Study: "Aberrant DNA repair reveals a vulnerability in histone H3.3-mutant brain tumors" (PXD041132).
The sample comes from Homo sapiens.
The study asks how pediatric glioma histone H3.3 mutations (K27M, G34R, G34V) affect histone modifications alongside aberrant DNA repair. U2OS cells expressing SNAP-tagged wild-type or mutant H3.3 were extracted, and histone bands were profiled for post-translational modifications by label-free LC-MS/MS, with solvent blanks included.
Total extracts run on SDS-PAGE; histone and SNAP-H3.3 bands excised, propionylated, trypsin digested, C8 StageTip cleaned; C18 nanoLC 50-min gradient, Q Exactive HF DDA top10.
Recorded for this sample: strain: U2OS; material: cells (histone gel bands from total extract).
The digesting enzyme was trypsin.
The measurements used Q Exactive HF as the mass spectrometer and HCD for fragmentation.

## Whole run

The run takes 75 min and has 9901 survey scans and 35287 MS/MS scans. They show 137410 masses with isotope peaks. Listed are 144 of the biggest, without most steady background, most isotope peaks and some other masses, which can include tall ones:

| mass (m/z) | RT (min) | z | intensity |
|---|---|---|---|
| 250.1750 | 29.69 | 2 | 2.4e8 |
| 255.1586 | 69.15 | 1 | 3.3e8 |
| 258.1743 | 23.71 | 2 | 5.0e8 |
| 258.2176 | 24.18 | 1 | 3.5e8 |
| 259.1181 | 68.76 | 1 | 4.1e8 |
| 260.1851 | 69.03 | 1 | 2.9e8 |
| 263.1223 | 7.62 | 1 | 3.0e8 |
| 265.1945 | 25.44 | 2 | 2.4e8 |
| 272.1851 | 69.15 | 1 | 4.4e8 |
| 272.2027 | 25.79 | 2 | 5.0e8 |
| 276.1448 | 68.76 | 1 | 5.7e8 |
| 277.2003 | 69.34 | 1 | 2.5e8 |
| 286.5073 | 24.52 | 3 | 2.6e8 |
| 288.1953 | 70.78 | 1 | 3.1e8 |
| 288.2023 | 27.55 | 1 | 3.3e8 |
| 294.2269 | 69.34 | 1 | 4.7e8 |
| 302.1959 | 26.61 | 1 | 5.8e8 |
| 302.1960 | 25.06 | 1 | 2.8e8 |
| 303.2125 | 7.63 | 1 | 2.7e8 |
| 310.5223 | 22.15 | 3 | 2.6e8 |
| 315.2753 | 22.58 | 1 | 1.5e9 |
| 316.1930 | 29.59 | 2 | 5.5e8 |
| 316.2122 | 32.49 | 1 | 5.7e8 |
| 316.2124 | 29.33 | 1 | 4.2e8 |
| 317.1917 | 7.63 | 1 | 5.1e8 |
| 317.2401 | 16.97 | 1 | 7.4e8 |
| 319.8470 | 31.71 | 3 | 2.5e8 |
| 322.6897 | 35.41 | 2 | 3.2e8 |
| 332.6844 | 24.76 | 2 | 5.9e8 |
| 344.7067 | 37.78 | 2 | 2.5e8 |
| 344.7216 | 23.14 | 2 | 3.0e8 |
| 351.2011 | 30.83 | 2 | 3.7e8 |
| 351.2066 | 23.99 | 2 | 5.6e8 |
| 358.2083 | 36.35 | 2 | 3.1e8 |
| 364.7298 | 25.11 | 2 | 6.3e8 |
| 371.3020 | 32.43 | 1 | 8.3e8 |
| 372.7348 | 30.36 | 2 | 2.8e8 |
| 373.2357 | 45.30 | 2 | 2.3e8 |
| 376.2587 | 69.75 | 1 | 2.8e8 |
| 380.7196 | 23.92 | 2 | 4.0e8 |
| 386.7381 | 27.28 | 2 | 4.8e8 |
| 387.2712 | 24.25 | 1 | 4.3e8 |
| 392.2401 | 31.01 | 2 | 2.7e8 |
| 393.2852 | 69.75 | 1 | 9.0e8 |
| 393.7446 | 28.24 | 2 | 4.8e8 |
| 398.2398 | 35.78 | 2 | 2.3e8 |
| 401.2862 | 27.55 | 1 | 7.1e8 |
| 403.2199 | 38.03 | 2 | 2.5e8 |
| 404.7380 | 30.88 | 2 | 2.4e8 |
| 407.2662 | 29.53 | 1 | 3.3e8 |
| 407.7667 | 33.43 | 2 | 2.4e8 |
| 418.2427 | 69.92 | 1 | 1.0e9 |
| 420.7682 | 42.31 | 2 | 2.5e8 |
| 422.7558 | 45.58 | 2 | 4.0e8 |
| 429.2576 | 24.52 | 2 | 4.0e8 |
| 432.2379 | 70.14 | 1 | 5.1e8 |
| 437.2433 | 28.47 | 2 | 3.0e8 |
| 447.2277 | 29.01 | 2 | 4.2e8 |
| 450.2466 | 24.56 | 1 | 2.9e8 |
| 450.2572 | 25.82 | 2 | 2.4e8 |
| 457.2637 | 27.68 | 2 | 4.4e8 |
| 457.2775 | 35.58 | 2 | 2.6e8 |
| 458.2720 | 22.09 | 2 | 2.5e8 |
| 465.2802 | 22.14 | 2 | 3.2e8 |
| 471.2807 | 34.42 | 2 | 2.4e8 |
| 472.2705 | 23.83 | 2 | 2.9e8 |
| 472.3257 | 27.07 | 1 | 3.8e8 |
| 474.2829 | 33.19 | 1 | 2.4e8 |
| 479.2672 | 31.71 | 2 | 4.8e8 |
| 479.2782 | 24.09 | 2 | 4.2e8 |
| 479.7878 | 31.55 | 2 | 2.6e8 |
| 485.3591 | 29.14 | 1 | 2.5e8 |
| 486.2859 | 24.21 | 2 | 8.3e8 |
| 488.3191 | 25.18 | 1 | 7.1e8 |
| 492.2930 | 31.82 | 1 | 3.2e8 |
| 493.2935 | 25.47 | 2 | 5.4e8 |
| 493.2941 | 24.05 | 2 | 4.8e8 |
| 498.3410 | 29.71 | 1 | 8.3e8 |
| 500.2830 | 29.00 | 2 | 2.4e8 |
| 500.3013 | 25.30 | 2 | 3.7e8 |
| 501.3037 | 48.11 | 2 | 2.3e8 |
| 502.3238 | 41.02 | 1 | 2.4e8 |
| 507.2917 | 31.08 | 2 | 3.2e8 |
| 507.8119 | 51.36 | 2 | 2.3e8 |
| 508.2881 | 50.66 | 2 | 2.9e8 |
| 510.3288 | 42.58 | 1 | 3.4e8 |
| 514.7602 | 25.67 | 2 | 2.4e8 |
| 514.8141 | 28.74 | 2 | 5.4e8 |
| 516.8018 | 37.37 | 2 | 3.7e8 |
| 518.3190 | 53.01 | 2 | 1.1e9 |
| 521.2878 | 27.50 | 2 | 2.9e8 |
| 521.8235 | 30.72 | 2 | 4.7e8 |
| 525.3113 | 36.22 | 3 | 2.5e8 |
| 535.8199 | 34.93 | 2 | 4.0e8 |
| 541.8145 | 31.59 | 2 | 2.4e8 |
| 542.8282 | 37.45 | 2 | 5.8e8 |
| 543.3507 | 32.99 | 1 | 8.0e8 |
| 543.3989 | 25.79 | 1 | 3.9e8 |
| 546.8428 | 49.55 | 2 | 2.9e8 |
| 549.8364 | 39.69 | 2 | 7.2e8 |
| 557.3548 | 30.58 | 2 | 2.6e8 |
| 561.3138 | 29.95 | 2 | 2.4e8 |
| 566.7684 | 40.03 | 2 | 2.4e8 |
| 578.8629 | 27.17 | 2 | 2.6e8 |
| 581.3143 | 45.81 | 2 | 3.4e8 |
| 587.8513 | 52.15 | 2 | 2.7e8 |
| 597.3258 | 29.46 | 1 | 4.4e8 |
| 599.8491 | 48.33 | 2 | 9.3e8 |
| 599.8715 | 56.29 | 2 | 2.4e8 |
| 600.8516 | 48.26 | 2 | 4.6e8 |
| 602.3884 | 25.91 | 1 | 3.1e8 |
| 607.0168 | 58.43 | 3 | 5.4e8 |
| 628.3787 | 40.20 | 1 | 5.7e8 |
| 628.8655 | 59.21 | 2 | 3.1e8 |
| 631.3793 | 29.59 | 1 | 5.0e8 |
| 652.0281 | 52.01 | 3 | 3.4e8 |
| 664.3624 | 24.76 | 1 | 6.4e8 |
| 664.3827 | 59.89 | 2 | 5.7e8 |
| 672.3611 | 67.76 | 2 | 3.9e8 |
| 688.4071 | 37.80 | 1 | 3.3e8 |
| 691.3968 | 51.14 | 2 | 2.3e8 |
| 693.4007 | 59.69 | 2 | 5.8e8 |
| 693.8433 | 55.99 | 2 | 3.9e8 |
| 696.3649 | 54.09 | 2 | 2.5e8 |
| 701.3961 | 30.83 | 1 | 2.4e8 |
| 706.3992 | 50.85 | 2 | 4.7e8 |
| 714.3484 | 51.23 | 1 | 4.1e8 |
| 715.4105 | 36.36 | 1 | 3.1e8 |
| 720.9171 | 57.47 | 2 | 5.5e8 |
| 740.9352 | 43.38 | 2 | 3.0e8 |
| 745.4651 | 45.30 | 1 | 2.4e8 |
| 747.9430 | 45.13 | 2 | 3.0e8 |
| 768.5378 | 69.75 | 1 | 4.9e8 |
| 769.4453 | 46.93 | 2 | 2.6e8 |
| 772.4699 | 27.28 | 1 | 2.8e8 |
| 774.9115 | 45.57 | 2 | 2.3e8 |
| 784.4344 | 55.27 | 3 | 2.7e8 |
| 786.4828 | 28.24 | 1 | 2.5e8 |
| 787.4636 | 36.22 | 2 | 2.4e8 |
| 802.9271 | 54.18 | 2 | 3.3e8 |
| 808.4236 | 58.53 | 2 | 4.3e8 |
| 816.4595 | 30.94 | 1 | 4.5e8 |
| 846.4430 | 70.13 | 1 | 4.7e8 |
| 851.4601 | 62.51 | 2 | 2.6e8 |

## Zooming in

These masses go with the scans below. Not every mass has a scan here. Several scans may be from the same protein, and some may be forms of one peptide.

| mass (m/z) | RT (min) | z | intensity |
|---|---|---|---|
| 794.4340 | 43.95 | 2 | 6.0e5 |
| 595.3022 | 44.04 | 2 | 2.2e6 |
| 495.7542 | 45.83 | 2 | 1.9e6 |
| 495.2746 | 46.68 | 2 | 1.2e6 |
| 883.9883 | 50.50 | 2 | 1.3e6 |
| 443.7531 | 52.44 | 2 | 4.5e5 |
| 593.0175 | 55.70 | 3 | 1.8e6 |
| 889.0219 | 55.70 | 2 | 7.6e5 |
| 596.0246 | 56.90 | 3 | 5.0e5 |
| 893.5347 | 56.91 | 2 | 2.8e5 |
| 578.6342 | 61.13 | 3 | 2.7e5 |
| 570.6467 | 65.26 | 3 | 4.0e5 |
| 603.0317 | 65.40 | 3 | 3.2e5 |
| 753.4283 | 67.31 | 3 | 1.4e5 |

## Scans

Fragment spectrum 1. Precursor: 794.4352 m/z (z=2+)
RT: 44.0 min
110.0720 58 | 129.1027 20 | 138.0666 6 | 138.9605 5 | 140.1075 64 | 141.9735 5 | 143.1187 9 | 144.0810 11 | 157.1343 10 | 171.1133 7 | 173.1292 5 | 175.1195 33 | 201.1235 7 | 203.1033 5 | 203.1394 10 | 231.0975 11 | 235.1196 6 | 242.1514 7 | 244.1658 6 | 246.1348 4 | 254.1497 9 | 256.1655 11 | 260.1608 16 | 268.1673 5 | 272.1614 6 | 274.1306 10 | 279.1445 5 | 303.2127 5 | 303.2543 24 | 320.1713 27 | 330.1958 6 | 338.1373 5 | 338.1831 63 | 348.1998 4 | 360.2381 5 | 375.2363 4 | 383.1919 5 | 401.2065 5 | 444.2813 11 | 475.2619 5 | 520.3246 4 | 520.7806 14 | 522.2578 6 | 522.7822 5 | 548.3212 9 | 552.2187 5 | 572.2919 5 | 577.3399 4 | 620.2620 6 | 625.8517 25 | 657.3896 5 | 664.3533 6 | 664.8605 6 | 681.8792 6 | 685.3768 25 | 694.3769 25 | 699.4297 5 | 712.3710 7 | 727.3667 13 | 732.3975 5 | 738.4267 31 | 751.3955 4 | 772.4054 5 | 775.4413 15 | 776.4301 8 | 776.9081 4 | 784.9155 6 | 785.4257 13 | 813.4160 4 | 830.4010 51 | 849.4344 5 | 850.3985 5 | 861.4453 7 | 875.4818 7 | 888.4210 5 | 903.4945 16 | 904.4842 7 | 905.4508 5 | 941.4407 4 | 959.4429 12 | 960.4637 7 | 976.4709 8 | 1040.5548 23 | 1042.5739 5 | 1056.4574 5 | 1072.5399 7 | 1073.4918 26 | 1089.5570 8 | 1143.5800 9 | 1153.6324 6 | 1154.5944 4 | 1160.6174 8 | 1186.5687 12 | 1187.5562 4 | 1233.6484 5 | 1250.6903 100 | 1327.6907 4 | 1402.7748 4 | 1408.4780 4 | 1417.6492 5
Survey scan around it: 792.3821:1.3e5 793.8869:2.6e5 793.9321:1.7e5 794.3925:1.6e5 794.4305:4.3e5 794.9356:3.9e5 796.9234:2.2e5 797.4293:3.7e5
Proposed peptides: {"SLHPIHQGITELSR": "99%"}
Source protein: Kinetochore-associated protein DSN1 homolog (DSN1, Q9H410)
Identified fragments:
* 1250.6903 = y11
* 338.1831 = b3
* 110.0720 = immonium H
* 175.1195 = y1
* 320.1713 = b3-H2O
* 685.3768 = b6
* 625.8517 = y11++
* 694.3769 = y12++
* 1040.5548 = y9
* 903.4945 = y8
* 775.4413 = y7
* 520.7806 = y9++
* 785.4257 = parent-H2O++
* 231.0975 = internal TE
* 143.1187 = internal GI-CO
* 254.1497 = internal GIT-H2O
* 548.3212 = b5
* 171.1133 = internal GI
* 201.1235 = b2
* 1153.6324 = y10
* 272.1614 = internal GIT
* 235.1196 = internal HP
* 401.2065 = internal GITE
* 203.1033 = internal TE-CO
* 657.3896 = a6
* 1233.6484 = y11-NH3
* 173.1292 = a2
* 520.3246 = a5
* 375.2363 = y3

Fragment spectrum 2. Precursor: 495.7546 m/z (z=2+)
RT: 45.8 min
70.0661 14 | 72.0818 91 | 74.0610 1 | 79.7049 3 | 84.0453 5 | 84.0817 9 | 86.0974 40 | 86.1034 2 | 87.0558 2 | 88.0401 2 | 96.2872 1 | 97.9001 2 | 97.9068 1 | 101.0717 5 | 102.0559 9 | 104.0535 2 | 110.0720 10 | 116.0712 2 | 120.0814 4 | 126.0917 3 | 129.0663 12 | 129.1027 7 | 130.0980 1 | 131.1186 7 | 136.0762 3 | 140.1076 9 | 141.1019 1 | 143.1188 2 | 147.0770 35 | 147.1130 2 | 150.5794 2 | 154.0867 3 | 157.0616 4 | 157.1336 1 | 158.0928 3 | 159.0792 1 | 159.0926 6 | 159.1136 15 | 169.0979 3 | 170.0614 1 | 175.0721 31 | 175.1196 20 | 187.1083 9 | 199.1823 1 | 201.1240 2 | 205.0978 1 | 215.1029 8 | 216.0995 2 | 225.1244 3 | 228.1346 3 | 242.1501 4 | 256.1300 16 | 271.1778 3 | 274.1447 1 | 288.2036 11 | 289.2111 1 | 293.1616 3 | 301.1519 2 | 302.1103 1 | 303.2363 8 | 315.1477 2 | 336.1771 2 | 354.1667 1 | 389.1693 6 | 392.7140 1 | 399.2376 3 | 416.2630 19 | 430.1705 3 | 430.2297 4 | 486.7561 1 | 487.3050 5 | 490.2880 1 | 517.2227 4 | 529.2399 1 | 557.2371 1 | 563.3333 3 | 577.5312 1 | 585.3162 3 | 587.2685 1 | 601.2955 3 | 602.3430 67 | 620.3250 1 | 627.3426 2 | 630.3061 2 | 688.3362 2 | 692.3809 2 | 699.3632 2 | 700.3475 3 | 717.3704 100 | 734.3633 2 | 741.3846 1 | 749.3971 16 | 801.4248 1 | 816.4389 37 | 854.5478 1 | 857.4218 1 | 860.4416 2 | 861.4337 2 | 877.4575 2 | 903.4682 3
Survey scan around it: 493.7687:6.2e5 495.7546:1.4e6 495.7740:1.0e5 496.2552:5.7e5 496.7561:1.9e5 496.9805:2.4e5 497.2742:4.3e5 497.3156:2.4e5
Proposed peptides: {"SSVDWQIR": "99%"}
Source protein: Argininosuccinate lyase (ASL, P04424)
Identified fragments:
* 717.3704 = y5
* 72.0818 = immonium V
* 602.3430 = y4
* 86.0974 = immonium L/I
* 816.4389 = y6
* 147.0770 = a2
* 175.0721 = b2
* 175.1196 = y1
* 416.2630 = y3
* 256.1300 = b3-H2O
* 159.1136 = internal SV-CO
* 288.2036 = y2
* 187.1083 = internal SV
* 215.1029 = internal VD
* 159.0926 = immonium W
* 389.1693 = b4
* 84.0453 = immonium Q-NH3
* 101.0717 = immonium Q
* 157.0616 = b2-H2O
* 242.1501 = internal QI
* 169.0979 = internal SV-H2O
* 399.2376 = y3-NH3
* 430.1705 = internal DWQ
* 158.0928 = y1-NH3
* 700.3475 = y5-NH3
* 271.1778 = y2-NH3
* 585.3162 = y4-NH3
* 903.4682 = y7
* 293.1616 = y4-NH3++
* 699.3632 = y5-H2O
* 88.0401 = immonium D
* 315.1477 = internal WQ
* 529.2399 = internal VDWQ
* 557.2371 = b5-H2O

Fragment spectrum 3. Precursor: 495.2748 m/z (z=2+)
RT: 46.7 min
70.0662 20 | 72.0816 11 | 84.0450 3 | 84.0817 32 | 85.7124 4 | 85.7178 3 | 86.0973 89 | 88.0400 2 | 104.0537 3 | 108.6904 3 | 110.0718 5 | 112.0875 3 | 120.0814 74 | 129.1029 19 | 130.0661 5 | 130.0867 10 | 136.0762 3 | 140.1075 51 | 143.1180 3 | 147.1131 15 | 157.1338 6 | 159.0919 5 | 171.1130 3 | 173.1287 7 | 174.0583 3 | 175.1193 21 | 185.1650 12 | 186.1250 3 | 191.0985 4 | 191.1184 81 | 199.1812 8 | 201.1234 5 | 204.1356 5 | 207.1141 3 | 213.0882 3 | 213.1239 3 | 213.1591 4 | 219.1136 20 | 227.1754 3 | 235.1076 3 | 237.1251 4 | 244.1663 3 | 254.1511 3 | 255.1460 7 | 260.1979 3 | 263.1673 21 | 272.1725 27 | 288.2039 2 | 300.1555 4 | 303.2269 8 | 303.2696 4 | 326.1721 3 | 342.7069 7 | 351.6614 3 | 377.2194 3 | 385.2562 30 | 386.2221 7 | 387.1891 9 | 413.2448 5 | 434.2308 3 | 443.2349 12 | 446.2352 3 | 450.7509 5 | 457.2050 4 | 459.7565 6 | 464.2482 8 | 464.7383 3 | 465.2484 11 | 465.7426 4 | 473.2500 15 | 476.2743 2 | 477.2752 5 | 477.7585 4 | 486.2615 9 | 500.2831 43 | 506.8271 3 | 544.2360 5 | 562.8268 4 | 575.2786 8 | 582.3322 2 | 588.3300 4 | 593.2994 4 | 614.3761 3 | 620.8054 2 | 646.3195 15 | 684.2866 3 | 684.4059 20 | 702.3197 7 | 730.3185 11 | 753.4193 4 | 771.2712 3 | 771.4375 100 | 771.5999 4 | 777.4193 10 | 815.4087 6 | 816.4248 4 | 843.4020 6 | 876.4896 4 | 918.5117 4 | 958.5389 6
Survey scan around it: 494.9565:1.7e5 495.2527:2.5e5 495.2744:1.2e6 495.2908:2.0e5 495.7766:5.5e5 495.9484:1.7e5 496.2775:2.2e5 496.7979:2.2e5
Proposed peptides: {"AFSK[Propionyl]DLPR": "90%"}
Source protein: Mitochondrial-processing peptidase subunit beta (PMPCB, O75439)
Identified fragments:
* 771.4375 = y6
* 86.0973 = immonium L/I
* 191.1184 = a2
* 120.0814 = immonium F
* 500.2831 = y4
* 385.2562 = y3
* 272.1725 = y2
* 175.1193 = y1
* 70.0662 = immonium P
* 684.4059 = y5
* 219.1136 = b2
* 387.1891 = internal SK[Propionyl]D
* 342.7069 = y5++
* 386.2221 = y6++
* 255.1460 = y2-NH3
* 459.7565 = y7++
* 450.7509 = y7-H2O++
* 918.5117 = y7
* 300.1555 = internal K[Propionyl]D
* 237.1251 = b4-NH3++
* 326.1721 = internal DLP
* 112.0875 = immonium R-NH3
* 235.1076 = internal FS
* 207.1141 = internal FS-CO
* 377.2194 = y6-H2O++
* 88.0400 = immonium D

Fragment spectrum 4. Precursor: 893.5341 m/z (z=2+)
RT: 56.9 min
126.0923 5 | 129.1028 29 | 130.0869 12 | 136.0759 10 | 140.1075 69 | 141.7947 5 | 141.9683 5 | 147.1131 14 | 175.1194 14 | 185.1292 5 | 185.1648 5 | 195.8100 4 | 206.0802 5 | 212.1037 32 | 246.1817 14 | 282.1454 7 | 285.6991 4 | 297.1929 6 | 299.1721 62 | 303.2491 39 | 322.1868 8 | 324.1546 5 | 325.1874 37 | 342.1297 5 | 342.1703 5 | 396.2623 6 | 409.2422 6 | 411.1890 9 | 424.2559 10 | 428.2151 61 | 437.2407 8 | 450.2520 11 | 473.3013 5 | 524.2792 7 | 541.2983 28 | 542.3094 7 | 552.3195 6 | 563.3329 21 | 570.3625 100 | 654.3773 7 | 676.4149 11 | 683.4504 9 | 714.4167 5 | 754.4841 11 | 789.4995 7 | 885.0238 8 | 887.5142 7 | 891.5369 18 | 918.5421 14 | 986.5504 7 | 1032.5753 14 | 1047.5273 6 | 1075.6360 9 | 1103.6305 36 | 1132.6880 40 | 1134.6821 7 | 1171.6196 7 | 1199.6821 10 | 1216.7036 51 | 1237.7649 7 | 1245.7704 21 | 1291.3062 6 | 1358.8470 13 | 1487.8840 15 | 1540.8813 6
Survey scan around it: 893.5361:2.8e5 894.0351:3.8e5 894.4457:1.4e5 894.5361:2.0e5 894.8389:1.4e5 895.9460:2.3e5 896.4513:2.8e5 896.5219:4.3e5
Proposed peptides: {"NK[Propionyl]ELIGK[Propionyl]HAIPNLVK": "90%"}
Source protein: Catenin delta-1 (CTNND1, O60716)
Identified fragments:
* 570.3625 = y5
* 299.1721 = b2
* 428.2151 = b3
* 1216.7036 = b10
* 1132.6880 = y10
* 325.1874 = internal IPN
* 1103.6305 = b9
* 212.1037 = internal PN
* 129.1028 = y1-H2O
* 541.2983 = b4
* 1245.7704 = y11
* 891.5369 = y8
* 1487.8840 = y13
* 246.1817 = y2
* 147.1131 = y1
* 1032.5753 = b8
* 1358.8470 = y12
* 130.0869 = y1-NH3
* 754.4841 = y7
* 1199.6821 = b10-NH3
* 424.2559 = internal PNLV
* 683.4504 = y6
* 411.1890 = b3-NH3
* 885.0238 = parent-NH3++
* 322.1868 = internal K[Propionyl]H
* 282.1454 = b2-NH3
* 654.3773 = b5
* 524.2792 = b4-NH3
* 1540.8813 = b13
* 552.3195 = b9++
* 473.3013 = y4
* 714.4167 = b12++
* 185.1292 = internal AI

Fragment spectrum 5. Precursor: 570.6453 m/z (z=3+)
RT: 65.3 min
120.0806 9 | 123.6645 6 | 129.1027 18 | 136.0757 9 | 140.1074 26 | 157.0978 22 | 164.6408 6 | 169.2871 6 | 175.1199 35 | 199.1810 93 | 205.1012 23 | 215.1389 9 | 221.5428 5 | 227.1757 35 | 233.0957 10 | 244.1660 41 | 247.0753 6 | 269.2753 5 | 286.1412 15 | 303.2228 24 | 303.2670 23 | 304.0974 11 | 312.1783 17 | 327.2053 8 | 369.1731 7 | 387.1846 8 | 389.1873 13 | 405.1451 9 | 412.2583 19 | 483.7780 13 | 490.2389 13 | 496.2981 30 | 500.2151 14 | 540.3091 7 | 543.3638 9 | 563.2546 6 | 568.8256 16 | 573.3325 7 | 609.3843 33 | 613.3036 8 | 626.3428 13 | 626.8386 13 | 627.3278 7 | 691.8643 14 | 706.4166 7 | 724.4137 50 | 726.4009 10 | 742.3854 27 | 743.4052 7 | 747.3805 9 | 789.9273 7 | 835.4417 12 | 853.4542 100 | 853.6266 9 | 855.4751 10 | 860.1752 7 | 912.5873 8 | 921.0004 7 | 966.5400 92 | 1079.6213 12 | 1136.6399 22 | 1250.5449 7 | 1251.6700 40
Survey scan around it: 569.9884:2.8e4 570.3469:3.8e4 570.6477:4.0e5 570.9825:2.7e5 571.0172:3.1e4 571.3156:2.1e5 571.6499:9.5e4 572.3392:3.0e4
Proposed peptides: {"ILTMDGLIEDIK[Propionyl]HR": "90%"}
Source protein: Small ribosomal subunit protein bS21m (MRPS21, P82921)
Identified fragments:
* 853.4542 = y6
* 199.1810 = a2
* 966.5400 = y7
* 724.4137 = y5
* 1251.6700 = y10
* 227.1757 = b2
* 175.1199 = y1
* 609.3843 = y4
* 496.2981 = y3
* 742.3854 = y12++
* 205.1012 = internal TM-CO
* 1136.6399 = y9
* 312.1783 = y2
* 568.8256 = y9++
* 286.1412 = internal DGL
* 691.8643 = y11++
* 626.8386 = y10++ iso1
* 626.3428 = y10++
* 483.7780 = y7++
* 835.4417 = y6-H2O
* 1079.6213 = y8
* 304.0974 = internal MDG
* 233.0957 = internal TM
* 405.1451 = internal TMDG
* 215.1389 = internal LT
* 613.3036 = b6-H2O
* 540.3091 = y8++
* 789.9273 = y13-H2O++
* 247.0753 = internal MD

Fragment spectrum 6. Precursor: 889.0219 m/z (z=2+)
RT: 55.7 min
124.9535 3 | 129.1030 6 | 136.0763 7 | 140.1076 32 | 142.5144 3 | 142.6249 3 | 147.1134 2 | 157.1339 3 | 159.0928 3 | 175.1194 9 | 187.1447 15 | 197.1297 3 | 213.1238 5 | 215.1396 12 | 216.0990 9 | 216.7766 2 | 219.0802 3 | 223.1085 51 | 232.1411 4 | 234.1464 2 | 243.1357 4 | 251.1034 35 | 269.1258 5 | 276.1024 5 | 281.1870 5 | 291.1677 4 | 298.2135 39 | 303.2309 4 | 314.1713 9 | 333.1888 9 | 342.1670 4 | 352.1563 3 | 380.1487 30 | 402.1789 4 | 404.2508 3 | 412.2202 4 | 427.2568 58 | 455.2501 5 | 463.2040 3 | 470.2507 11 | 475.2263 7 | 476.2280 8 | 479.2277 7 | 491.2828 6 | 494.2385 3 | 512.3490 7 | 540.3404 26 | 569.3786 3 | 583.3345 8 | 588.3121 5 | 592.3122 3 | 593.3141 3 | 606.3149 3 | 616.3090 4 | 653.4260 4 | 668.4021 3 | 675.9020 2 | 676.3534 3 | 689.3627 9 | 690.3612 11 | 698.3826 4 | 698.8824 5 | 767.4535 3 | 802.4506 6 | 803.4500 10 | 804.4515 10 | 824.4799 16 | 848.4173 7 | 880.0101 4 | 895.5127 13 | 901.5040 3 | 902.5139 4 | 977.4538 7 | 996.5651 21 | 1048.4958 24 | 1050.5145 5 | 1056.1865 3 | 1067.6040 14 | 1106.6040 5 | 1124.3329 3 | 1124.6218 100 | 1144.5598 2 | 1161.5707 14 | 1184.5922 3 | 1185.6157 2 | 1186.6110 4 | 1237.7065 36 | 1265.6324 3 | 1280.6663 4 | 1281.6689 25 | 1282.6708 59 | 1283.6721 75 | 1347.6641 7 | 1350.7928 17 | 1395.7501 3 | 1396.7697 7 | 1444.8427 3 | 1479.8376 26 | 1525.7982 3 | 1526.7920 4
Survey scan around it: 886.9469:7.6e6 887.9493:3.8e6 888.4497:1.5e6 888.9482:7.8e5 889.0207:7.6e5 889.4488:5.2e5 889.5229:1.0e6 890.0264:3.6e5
Proposed peptides: {"LK[Propionyl]ELIGATAGK[Propionyl]LHTGR": "90%"}
Source protein: Argininosuccinate lyase (ASL, P04424)
Identified fragments:
* 1124.6218 = y11
* 427.2568 = b3
* 298.2135 = b2
* 1237.7065 = y12
* 1479.8376 = y14
* 540.3404 = b4
* 996.5651 = y9
* 1350.7928 = y13
* 824.4799 = y7
* 1067.6040 = y10
* 895.5127 = y8
* 470.2507 = y4
* 175.1194 = y1
* 333.1888 = y3
* 583.3345 = y5
* 512.3490 = a4
* 281.1870 = b2-NH3
* 1106.6040 = y11-H2O
* 232.1411 = y2
* 653.4260 = b5
* 880.0101 = parent-H2O++
* 767.4535 = y6
* 1444.8427 = b13
* 675.9020 = y13++

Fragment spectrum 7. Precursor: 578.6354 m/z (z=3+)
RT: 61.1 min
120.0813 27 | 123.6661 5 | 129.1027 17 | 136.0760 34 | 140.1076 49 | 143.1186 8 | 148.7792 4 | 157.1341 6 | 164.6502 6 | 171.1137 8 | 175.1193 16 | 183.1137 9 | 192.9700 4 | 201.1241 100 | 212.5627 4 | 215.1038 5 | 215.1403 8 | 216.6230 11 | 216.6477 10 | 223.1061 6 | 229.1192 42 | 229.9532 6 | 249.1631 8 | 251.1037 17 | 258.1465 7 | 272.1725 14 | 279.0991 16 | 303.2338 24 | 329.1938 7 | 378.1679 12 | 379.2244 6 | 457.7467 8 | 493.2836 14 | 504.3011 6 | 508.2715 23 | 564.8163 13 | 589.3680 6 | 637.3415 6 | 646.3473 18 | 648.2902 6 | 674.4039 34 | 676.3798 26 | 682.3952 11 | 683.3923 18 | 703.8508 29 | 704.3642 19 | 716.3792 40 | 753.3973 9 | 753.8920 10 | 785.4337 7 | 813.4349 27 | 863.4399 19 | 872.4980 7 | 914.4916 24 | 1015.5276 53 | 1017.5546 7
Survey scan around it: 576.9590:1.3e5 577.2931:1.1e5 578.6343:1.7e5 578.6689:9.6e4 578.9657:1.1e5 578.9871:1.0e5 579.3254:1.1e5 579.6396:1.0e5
Proposed peptides: {"DLVDYITTHYK[Propionyl]GPR": "85%"}
Source protein: Mitochondrial-processing peptidase subunit beta (PMPCB, O75439)
Identified fragments:
* 201.1241 = a2
* 1015.5276 = y8
* 229.1192 = b2
* 136.0760 = immonium Y
* 703.8508 = y11++
* 813.4349 = y6
* 676.3798 = y5
* 914.4916 = y7
* 508.2715 = y8++
* 646.3473 = y10++
* 251.1037 = internal DY-CO
* 175.1193 = y1
* 279.0991 = internal DY
* 272.1725 = y2
* 564.8163 = y9++
* 378.1679 = internal VDY
* 753.8920 = y12++ iso1
* 753.3973 = y12++
* 215.1403 = internal IT
* 457.7467 = y7++
* 329.1938 = y3
* 637.3415 = y10-H2O++
* 215.1038 = internal VD

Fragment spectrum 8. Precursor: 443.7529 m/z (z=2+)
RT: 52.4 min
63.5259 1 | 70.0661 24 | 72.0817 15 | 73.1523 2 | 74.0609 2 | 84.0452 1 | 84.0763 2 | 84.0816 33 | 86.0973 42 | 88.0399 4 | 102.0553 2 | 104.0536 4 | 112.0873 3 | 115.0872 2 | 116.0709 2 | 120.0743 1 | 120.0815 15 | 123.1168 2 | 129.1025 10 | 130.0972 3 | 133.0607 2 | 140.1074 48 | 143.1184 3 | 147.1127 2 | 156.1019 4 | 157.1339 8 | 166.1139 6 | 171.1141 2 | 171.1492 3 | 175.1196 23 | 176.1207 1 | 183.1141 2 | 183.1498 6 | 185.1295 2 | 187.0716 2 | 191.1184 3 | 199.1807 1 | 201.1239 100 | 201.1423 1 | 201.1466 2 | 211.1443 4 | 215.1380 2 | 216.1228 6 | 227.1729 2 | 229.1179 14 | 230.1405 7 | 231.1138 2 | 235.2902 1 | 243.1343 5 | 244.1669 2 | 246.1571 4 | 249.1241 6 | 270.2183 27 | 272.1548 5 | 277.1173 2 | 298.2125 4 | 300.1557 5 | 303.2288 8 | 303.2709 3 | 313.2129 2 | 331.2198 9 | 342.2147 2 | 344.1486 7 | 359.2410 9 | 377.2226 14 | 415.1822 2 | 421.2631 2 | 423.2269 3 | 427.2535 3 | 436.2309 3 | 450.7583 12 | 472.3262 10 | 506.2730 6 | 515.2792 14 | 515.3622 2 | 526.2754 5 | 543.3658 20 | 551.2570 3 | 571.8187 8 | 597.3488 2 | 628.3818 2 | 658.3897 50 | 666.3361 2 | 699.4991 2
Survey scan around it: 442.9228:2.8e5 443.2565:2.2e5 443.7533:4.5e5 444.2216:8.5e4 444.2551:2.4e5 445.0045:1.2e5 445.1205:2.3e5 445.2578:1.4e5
Proposed peptides: {"DIDALLAR": "99%"}
Source protein: Guanine nucleotide-binding protein subunit alpha-12 (GNA12, Q03113)
Identified fragments:
* 201.1239 = a2
* 658.3897 = y6
* 86.0973 = immonium L/I
* 175.1196 = y1
* 543.3658 = y5
* 229.1179 = b2
* 472.3262 = y4
* 359.2410 = y3
* 157.1339 = internal AL-CO
* 344.1486 = b3
* 300.1557 = internal IDA
* 88.0399 = a1
* 298.2125 = internal ALL
* 246.1571 = y2
* 112.0873 = immonium R-NH3
* 187.0716 = internal DA
* 342.2147 = y3-NH3
* 415.1822 = b4
* 185.1295 = internal AL
* 176.1207 = y1 iso1

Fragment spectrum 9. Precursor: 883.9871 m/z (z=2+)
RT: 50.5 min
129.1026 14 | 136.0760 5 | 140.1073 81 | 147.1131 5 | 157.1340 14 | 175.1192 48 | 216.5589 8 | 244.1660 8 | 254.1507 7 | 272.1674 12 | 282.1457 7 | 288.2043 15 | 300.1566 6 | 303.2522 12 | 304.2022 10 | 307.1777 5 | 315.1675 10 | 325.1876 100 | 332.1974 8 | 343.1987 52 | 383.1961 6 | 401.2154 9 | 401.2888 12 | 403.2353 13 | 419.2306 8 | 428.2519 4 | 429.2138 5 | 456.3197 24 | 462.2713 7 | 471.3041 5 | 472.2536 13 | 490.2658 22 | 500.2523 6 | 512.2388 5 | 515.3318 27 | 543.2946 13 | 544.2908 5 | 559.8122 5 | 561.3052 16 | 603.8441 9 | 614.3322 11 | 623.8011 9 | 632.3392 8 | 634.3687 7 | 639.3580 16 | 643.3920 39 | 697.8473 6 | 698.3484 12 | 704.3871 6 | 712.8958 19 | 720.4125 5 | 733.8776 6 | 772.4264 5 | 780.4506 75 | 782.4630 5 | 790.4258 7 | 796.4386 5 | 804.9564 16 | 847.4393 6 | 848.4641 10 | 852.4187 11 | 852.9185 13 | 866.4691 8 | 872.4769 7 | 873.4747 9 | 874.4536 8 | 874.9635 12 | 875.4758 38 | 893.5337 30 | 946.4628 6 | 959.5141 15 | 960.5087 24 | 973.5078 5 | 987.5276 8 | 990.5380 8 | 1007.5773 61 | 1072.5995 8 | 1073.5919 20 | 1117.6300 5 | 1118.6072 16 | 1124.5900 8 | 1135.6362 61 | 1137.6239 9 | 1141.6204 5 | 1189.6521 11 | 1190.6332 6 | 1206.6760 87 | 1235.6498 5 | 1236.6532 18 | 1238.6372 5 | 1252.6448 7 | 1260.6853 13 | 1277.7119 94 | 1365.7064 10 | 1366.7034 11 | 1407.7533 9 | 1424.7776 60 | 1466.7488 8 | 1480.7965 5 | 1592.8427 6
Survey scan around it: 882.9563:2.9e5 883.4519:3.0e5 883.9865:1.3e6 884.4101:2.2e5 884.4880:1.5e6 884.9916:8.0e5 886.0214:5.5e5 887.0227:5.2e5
Proposed peptides: not identified
Several fragments fit a peptide of similar m/z: ADLTEYLSTHYKAPR [z=2] - y1 175.1192, b3 300.1566, y4 471.3041, y5 634.3687, y7 872.4769, y10 1235.6498

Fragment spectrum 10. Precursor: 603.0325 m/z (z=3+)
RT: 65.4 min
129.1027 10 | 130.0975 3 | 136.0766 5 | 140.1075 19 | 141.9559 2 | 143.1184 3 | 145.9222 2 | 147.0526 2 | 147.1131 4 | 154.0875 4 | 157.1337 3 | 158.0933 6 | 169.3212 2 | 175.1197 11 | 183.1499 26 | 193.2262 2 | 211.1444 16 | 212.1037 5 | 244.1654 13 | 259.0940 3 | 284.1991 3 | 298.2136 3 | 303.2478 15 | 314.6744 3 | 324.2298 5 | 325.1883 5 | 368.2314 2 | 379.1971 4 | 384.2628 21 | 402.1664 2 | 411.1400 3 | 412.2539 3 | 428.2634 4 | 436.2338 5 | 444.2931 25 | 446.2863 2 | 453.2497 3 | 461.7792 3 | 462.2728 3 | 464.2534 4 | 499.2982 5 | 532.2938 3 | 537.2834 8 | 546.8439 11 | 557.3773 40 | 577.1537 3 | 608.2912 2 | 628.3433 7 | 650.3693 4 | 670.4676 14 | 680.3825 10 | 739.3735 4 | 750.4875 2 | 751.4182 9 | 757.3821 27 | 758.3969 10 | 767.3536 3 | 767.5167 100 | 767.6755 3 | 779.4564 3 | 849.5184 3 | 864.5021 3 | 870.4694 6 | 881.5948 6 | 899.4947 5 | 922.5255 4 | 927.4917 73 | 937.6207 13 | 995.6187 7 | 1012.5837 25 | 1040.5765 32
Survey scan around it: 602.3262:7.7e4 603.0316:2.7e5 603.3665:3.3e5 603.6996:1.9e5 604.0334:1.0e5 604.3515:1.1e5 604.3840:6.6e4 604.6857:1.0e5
Proposed peptides: {"RSK[Propionyl]AEELGLPILGVLR": "90%"}
Source protein: 3-ketoacyl-CoA thiolase, peroxisomal (ACAA1, P09110)
Identified fragments:
* 767.5167 = y7
* 927.4917 = b8
* 557.3773 = y5
* 1040.5765 = b9
* 757.3821 = b6
* 183.1499 = internal LP-CO
* 1012.5837 = a9
* 444.2931 = y4
* 384.2628 = y7++
* 211.1444 = internal LP
* 670.4676 = y6
* 937.6207 = y9
* 175.1197 = y1
* 628.3433 = b5
* 158.0933 = y1-NH3
* 870.4694 = b7
* 499.2982 = b4
* 899.4947 = a8
* 324.2298 = internal LPI
* 428.2634 = b3
* 379.1971 = b6++
* 464.2534 = b8++
* 739.3735 = b6-H2O
* 259.0940 = internal EE
* 284.1991 = internal LGL
* 314.6744 = b5++
* 750.4875 = y7-NH3

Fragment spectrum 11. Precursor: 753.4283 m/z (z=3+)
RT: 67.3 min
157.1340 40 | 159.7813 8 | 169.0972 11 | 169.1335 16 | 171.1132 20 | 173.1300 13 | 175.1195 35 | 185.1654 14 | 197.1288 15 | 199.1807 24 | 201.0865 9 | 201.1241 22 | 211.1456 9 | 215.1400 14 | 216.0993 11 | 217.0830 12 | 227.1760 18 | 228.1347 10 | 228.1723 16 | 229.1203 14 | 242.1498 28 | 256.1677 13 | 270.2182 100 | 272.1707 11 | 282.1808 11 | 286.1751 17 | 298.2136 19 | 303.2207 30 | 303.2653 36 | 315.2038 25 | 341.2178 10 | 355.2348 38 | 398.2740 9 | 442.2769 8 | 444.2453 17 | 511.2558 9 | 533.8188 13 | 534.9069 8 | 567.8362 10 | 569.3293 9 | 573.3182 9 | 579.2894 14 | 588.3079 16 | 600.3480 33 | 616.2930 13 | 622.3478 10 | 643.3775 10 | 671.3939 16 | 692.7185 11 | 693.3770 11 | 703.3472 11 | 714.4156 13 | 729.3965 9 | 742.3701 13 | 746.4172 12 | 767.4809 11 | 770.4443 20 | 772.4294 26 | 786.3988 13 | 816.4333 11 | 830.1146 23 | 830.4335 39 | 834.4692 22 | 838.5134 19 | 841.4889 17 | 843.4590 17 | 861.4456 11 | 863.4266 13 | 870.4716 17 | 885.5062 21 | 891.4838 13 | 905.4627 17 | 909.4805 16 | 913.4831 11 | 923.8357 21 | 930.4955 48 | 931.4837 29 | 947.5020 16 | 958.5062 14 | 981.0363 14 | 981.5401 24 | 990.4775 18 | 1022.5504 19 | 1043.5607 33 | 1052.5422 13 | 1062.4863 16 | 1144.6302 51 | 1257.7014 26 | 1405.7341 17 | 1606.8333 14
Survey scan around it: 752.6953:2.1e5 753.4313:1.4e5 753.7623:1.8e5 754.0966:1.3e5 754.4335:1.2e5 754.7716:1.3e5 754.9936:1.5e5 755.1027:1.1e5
Proposed peptides: {"K[Propionyl]LGALLDSFITISEAAKEPAK": "90%"}
Source protein: Protein CUSTOS (CUSTOS, Q96C57)
Identified fragments:
* 270.2182 = a2
* 1144.6302 = y11
* 930.4955 = y9
* 157.1340 = a1
* 355.2348 = b3
* 1043.5607 = y10
* 242.1498 = internal LGA
* 1257.7014 = y12
* 315.2038 = y3
* 981.5401 = y19++ iso1
* 201.1241 = y2-NH3
* 298.2136 = b2
* 444.2453 = y4
* 843.4590 = y8
* 981.0363 = y19++
* 1606.8333 = y15
* 714.4156 = y7
* 746.4172 = y14++
* 643.3775 = y6

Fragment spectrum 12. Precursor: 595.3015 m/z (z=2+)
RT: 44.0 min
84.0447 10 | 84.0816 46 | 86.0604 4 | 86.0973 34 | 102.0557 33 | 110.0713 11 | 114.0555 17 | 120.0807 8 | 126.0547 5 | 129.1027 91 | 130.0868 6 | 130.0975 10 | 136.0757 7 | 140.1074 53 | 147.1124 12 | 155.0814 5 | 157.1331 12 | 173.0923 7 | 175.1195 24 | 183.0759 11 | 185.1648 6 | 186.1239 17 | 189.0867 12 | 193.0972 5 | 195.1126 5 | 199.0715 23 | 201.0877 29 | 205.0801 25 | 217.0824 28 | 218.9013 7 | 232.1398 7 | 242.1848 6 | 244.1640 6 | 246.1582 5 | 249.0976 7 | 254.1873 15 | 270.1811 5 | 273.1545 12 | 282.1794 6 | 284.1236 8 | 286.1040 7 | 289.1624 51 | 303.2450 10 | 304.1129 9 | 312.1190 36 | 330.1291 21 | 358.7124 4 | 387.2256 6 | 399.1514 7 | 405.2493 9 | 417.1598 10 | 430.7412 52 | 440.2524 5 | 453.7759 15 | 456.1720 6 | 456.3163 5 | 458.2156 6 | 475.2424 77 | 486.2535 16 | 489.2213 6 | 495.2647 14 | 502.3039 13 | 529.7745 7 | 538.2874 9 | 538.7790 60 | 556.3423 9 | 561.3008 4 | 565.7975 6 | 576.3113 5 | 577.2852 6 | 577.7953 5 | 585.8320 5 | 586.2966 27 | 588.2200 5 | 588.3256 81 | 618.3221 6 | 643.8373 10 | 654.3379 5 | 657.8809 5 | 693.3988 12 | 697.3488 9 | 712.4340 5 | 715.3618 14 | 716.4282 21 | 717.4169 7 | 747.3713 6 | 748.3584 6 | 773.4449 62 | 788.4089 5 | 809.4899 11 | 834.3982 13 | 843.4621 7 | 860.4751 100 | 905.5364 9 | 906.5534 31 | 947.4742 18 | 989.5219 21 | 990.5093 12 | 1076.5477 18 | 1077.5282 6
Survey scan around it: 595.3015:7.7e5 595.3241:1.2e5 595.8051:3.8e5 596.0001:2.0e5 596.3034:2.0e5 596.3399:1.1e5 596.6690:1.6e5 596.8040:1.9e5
Proposed peptides: {"[Acetyl]-ASESGKLWGGR": "99%"}
Source protein: Argininosuccinate lyase (ASL, P04424)
Identified fragments:
* 860.4751 = y8
* 588.3256 = y5
* 475.2424 = y4
* 773.4449 = y7
* 538.7790 = y10++
* 430.7412 = y8++
* 289.1624 = y3
* 84.0816 = immonium K-NH3
* 312.1190 = b3-H2O
* 86.0973 = immonium L/I
* 102.0557 = immonium E
* 201.0877 = b2
* 217.0824 = internal SE
* 586.2966 = parent-H2O++
* 175.1195 = y1
* 199.0715 = internal SE-H2O
* 989.5219 = y9
* 330.1291 = b3
* 716.4282 = y6
* 1076.5477 = y10
* 186.1239 = internal GK
* 114.0555 = b1
* 486.2535 = y9-H2O++
* 715.3618 = b7
* 495.2647 = y9++
* 189.0867 = internal SE-CO
* 273.1545 = internal SGK
* 183.0759 = b2-H2O
* 417.1598 = b4
* 84.0447 = immonium E-H2O
* 697.3488 = b7-H2O
* 304.1129 = internal SES
* 232.1398 = y2
* 399.1514 = b4-H2O
* 286.1040 = internal SES-H2O
* 173.0923 = a2
* 529.7745 = y10-H2O++
* 843.4621 = y8-NH3
* 242.1848 = internal KL
* 458.2156 = y4-NH3
* 387.2256 = y7++
* 456.1720 = b5-H2O
* 358.7124 = y6++
* 86.0604 = a1

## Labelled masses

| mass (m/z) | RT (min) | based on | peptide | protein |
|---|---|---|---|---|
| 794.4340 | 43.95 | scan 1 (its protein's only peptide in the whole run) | SLHPIHQGITELSR | DSN1 (rests on one peptide) |
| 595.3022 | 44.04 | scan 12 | [Acetyl]-ASESGKLWGGR | ASL |
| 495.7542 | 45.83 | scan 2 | SSVDWQIR | ASL |
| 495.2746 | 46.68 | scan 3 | AFSK[Propionyl]DLPR | PMPCB |
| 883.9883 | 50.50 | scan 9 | unknown | - |
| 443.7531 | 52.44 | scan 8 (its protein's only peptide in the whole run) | DIDALLAR | GNA12 (rests on one peptide) |
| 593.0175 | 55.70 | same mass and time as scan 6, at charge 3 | LK[Propionyl]ELIGATAGK[Propionyl]LHTGR | ASL |
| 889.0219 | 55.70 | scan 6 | LK[Propionyl]ELIGATAGK[Propionyl]LHTGR | ASL |
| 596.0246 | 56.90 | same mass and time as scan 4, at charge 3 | NK[Propionyl]ELIGK[Propionyl]HAIPNLVK | CTNND1 |
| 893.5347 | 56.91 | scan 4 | NK[Propionyl]ELIGK[Propionyl]HAIPNLVK | CTNND1 |
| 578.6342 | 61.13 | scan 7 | DLVDYITTHYK[Propionyl]GPR | PMPCB |
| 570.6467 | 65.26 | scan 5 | ILTMDGLIEDIK[Propionyl]HR | MRPS21 |
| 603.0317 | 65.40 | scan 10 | RSK[Propionyl]AEELGLPILGVLR | ACAA1 |
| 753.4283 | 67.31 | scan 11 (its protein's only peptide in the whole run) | K[Propionyl]LGALLDSFITISEAAKEPAK | CUSTOS (rests on one peptide) |

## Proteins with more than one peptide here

- Scans 2, 6 and 12: 3 peptides of Argininosuccinate lyase (ASL, P04424). These scans cover residues 2-12, 96-111 and 446-453 of its 464 residues.
- Scans 3 and 7: 2 peptides of Mitochondrial-processing peptidase subunit beta (PMPCB, O75439). These scans cover residues 145-152 and 225-238 of its 489 residues.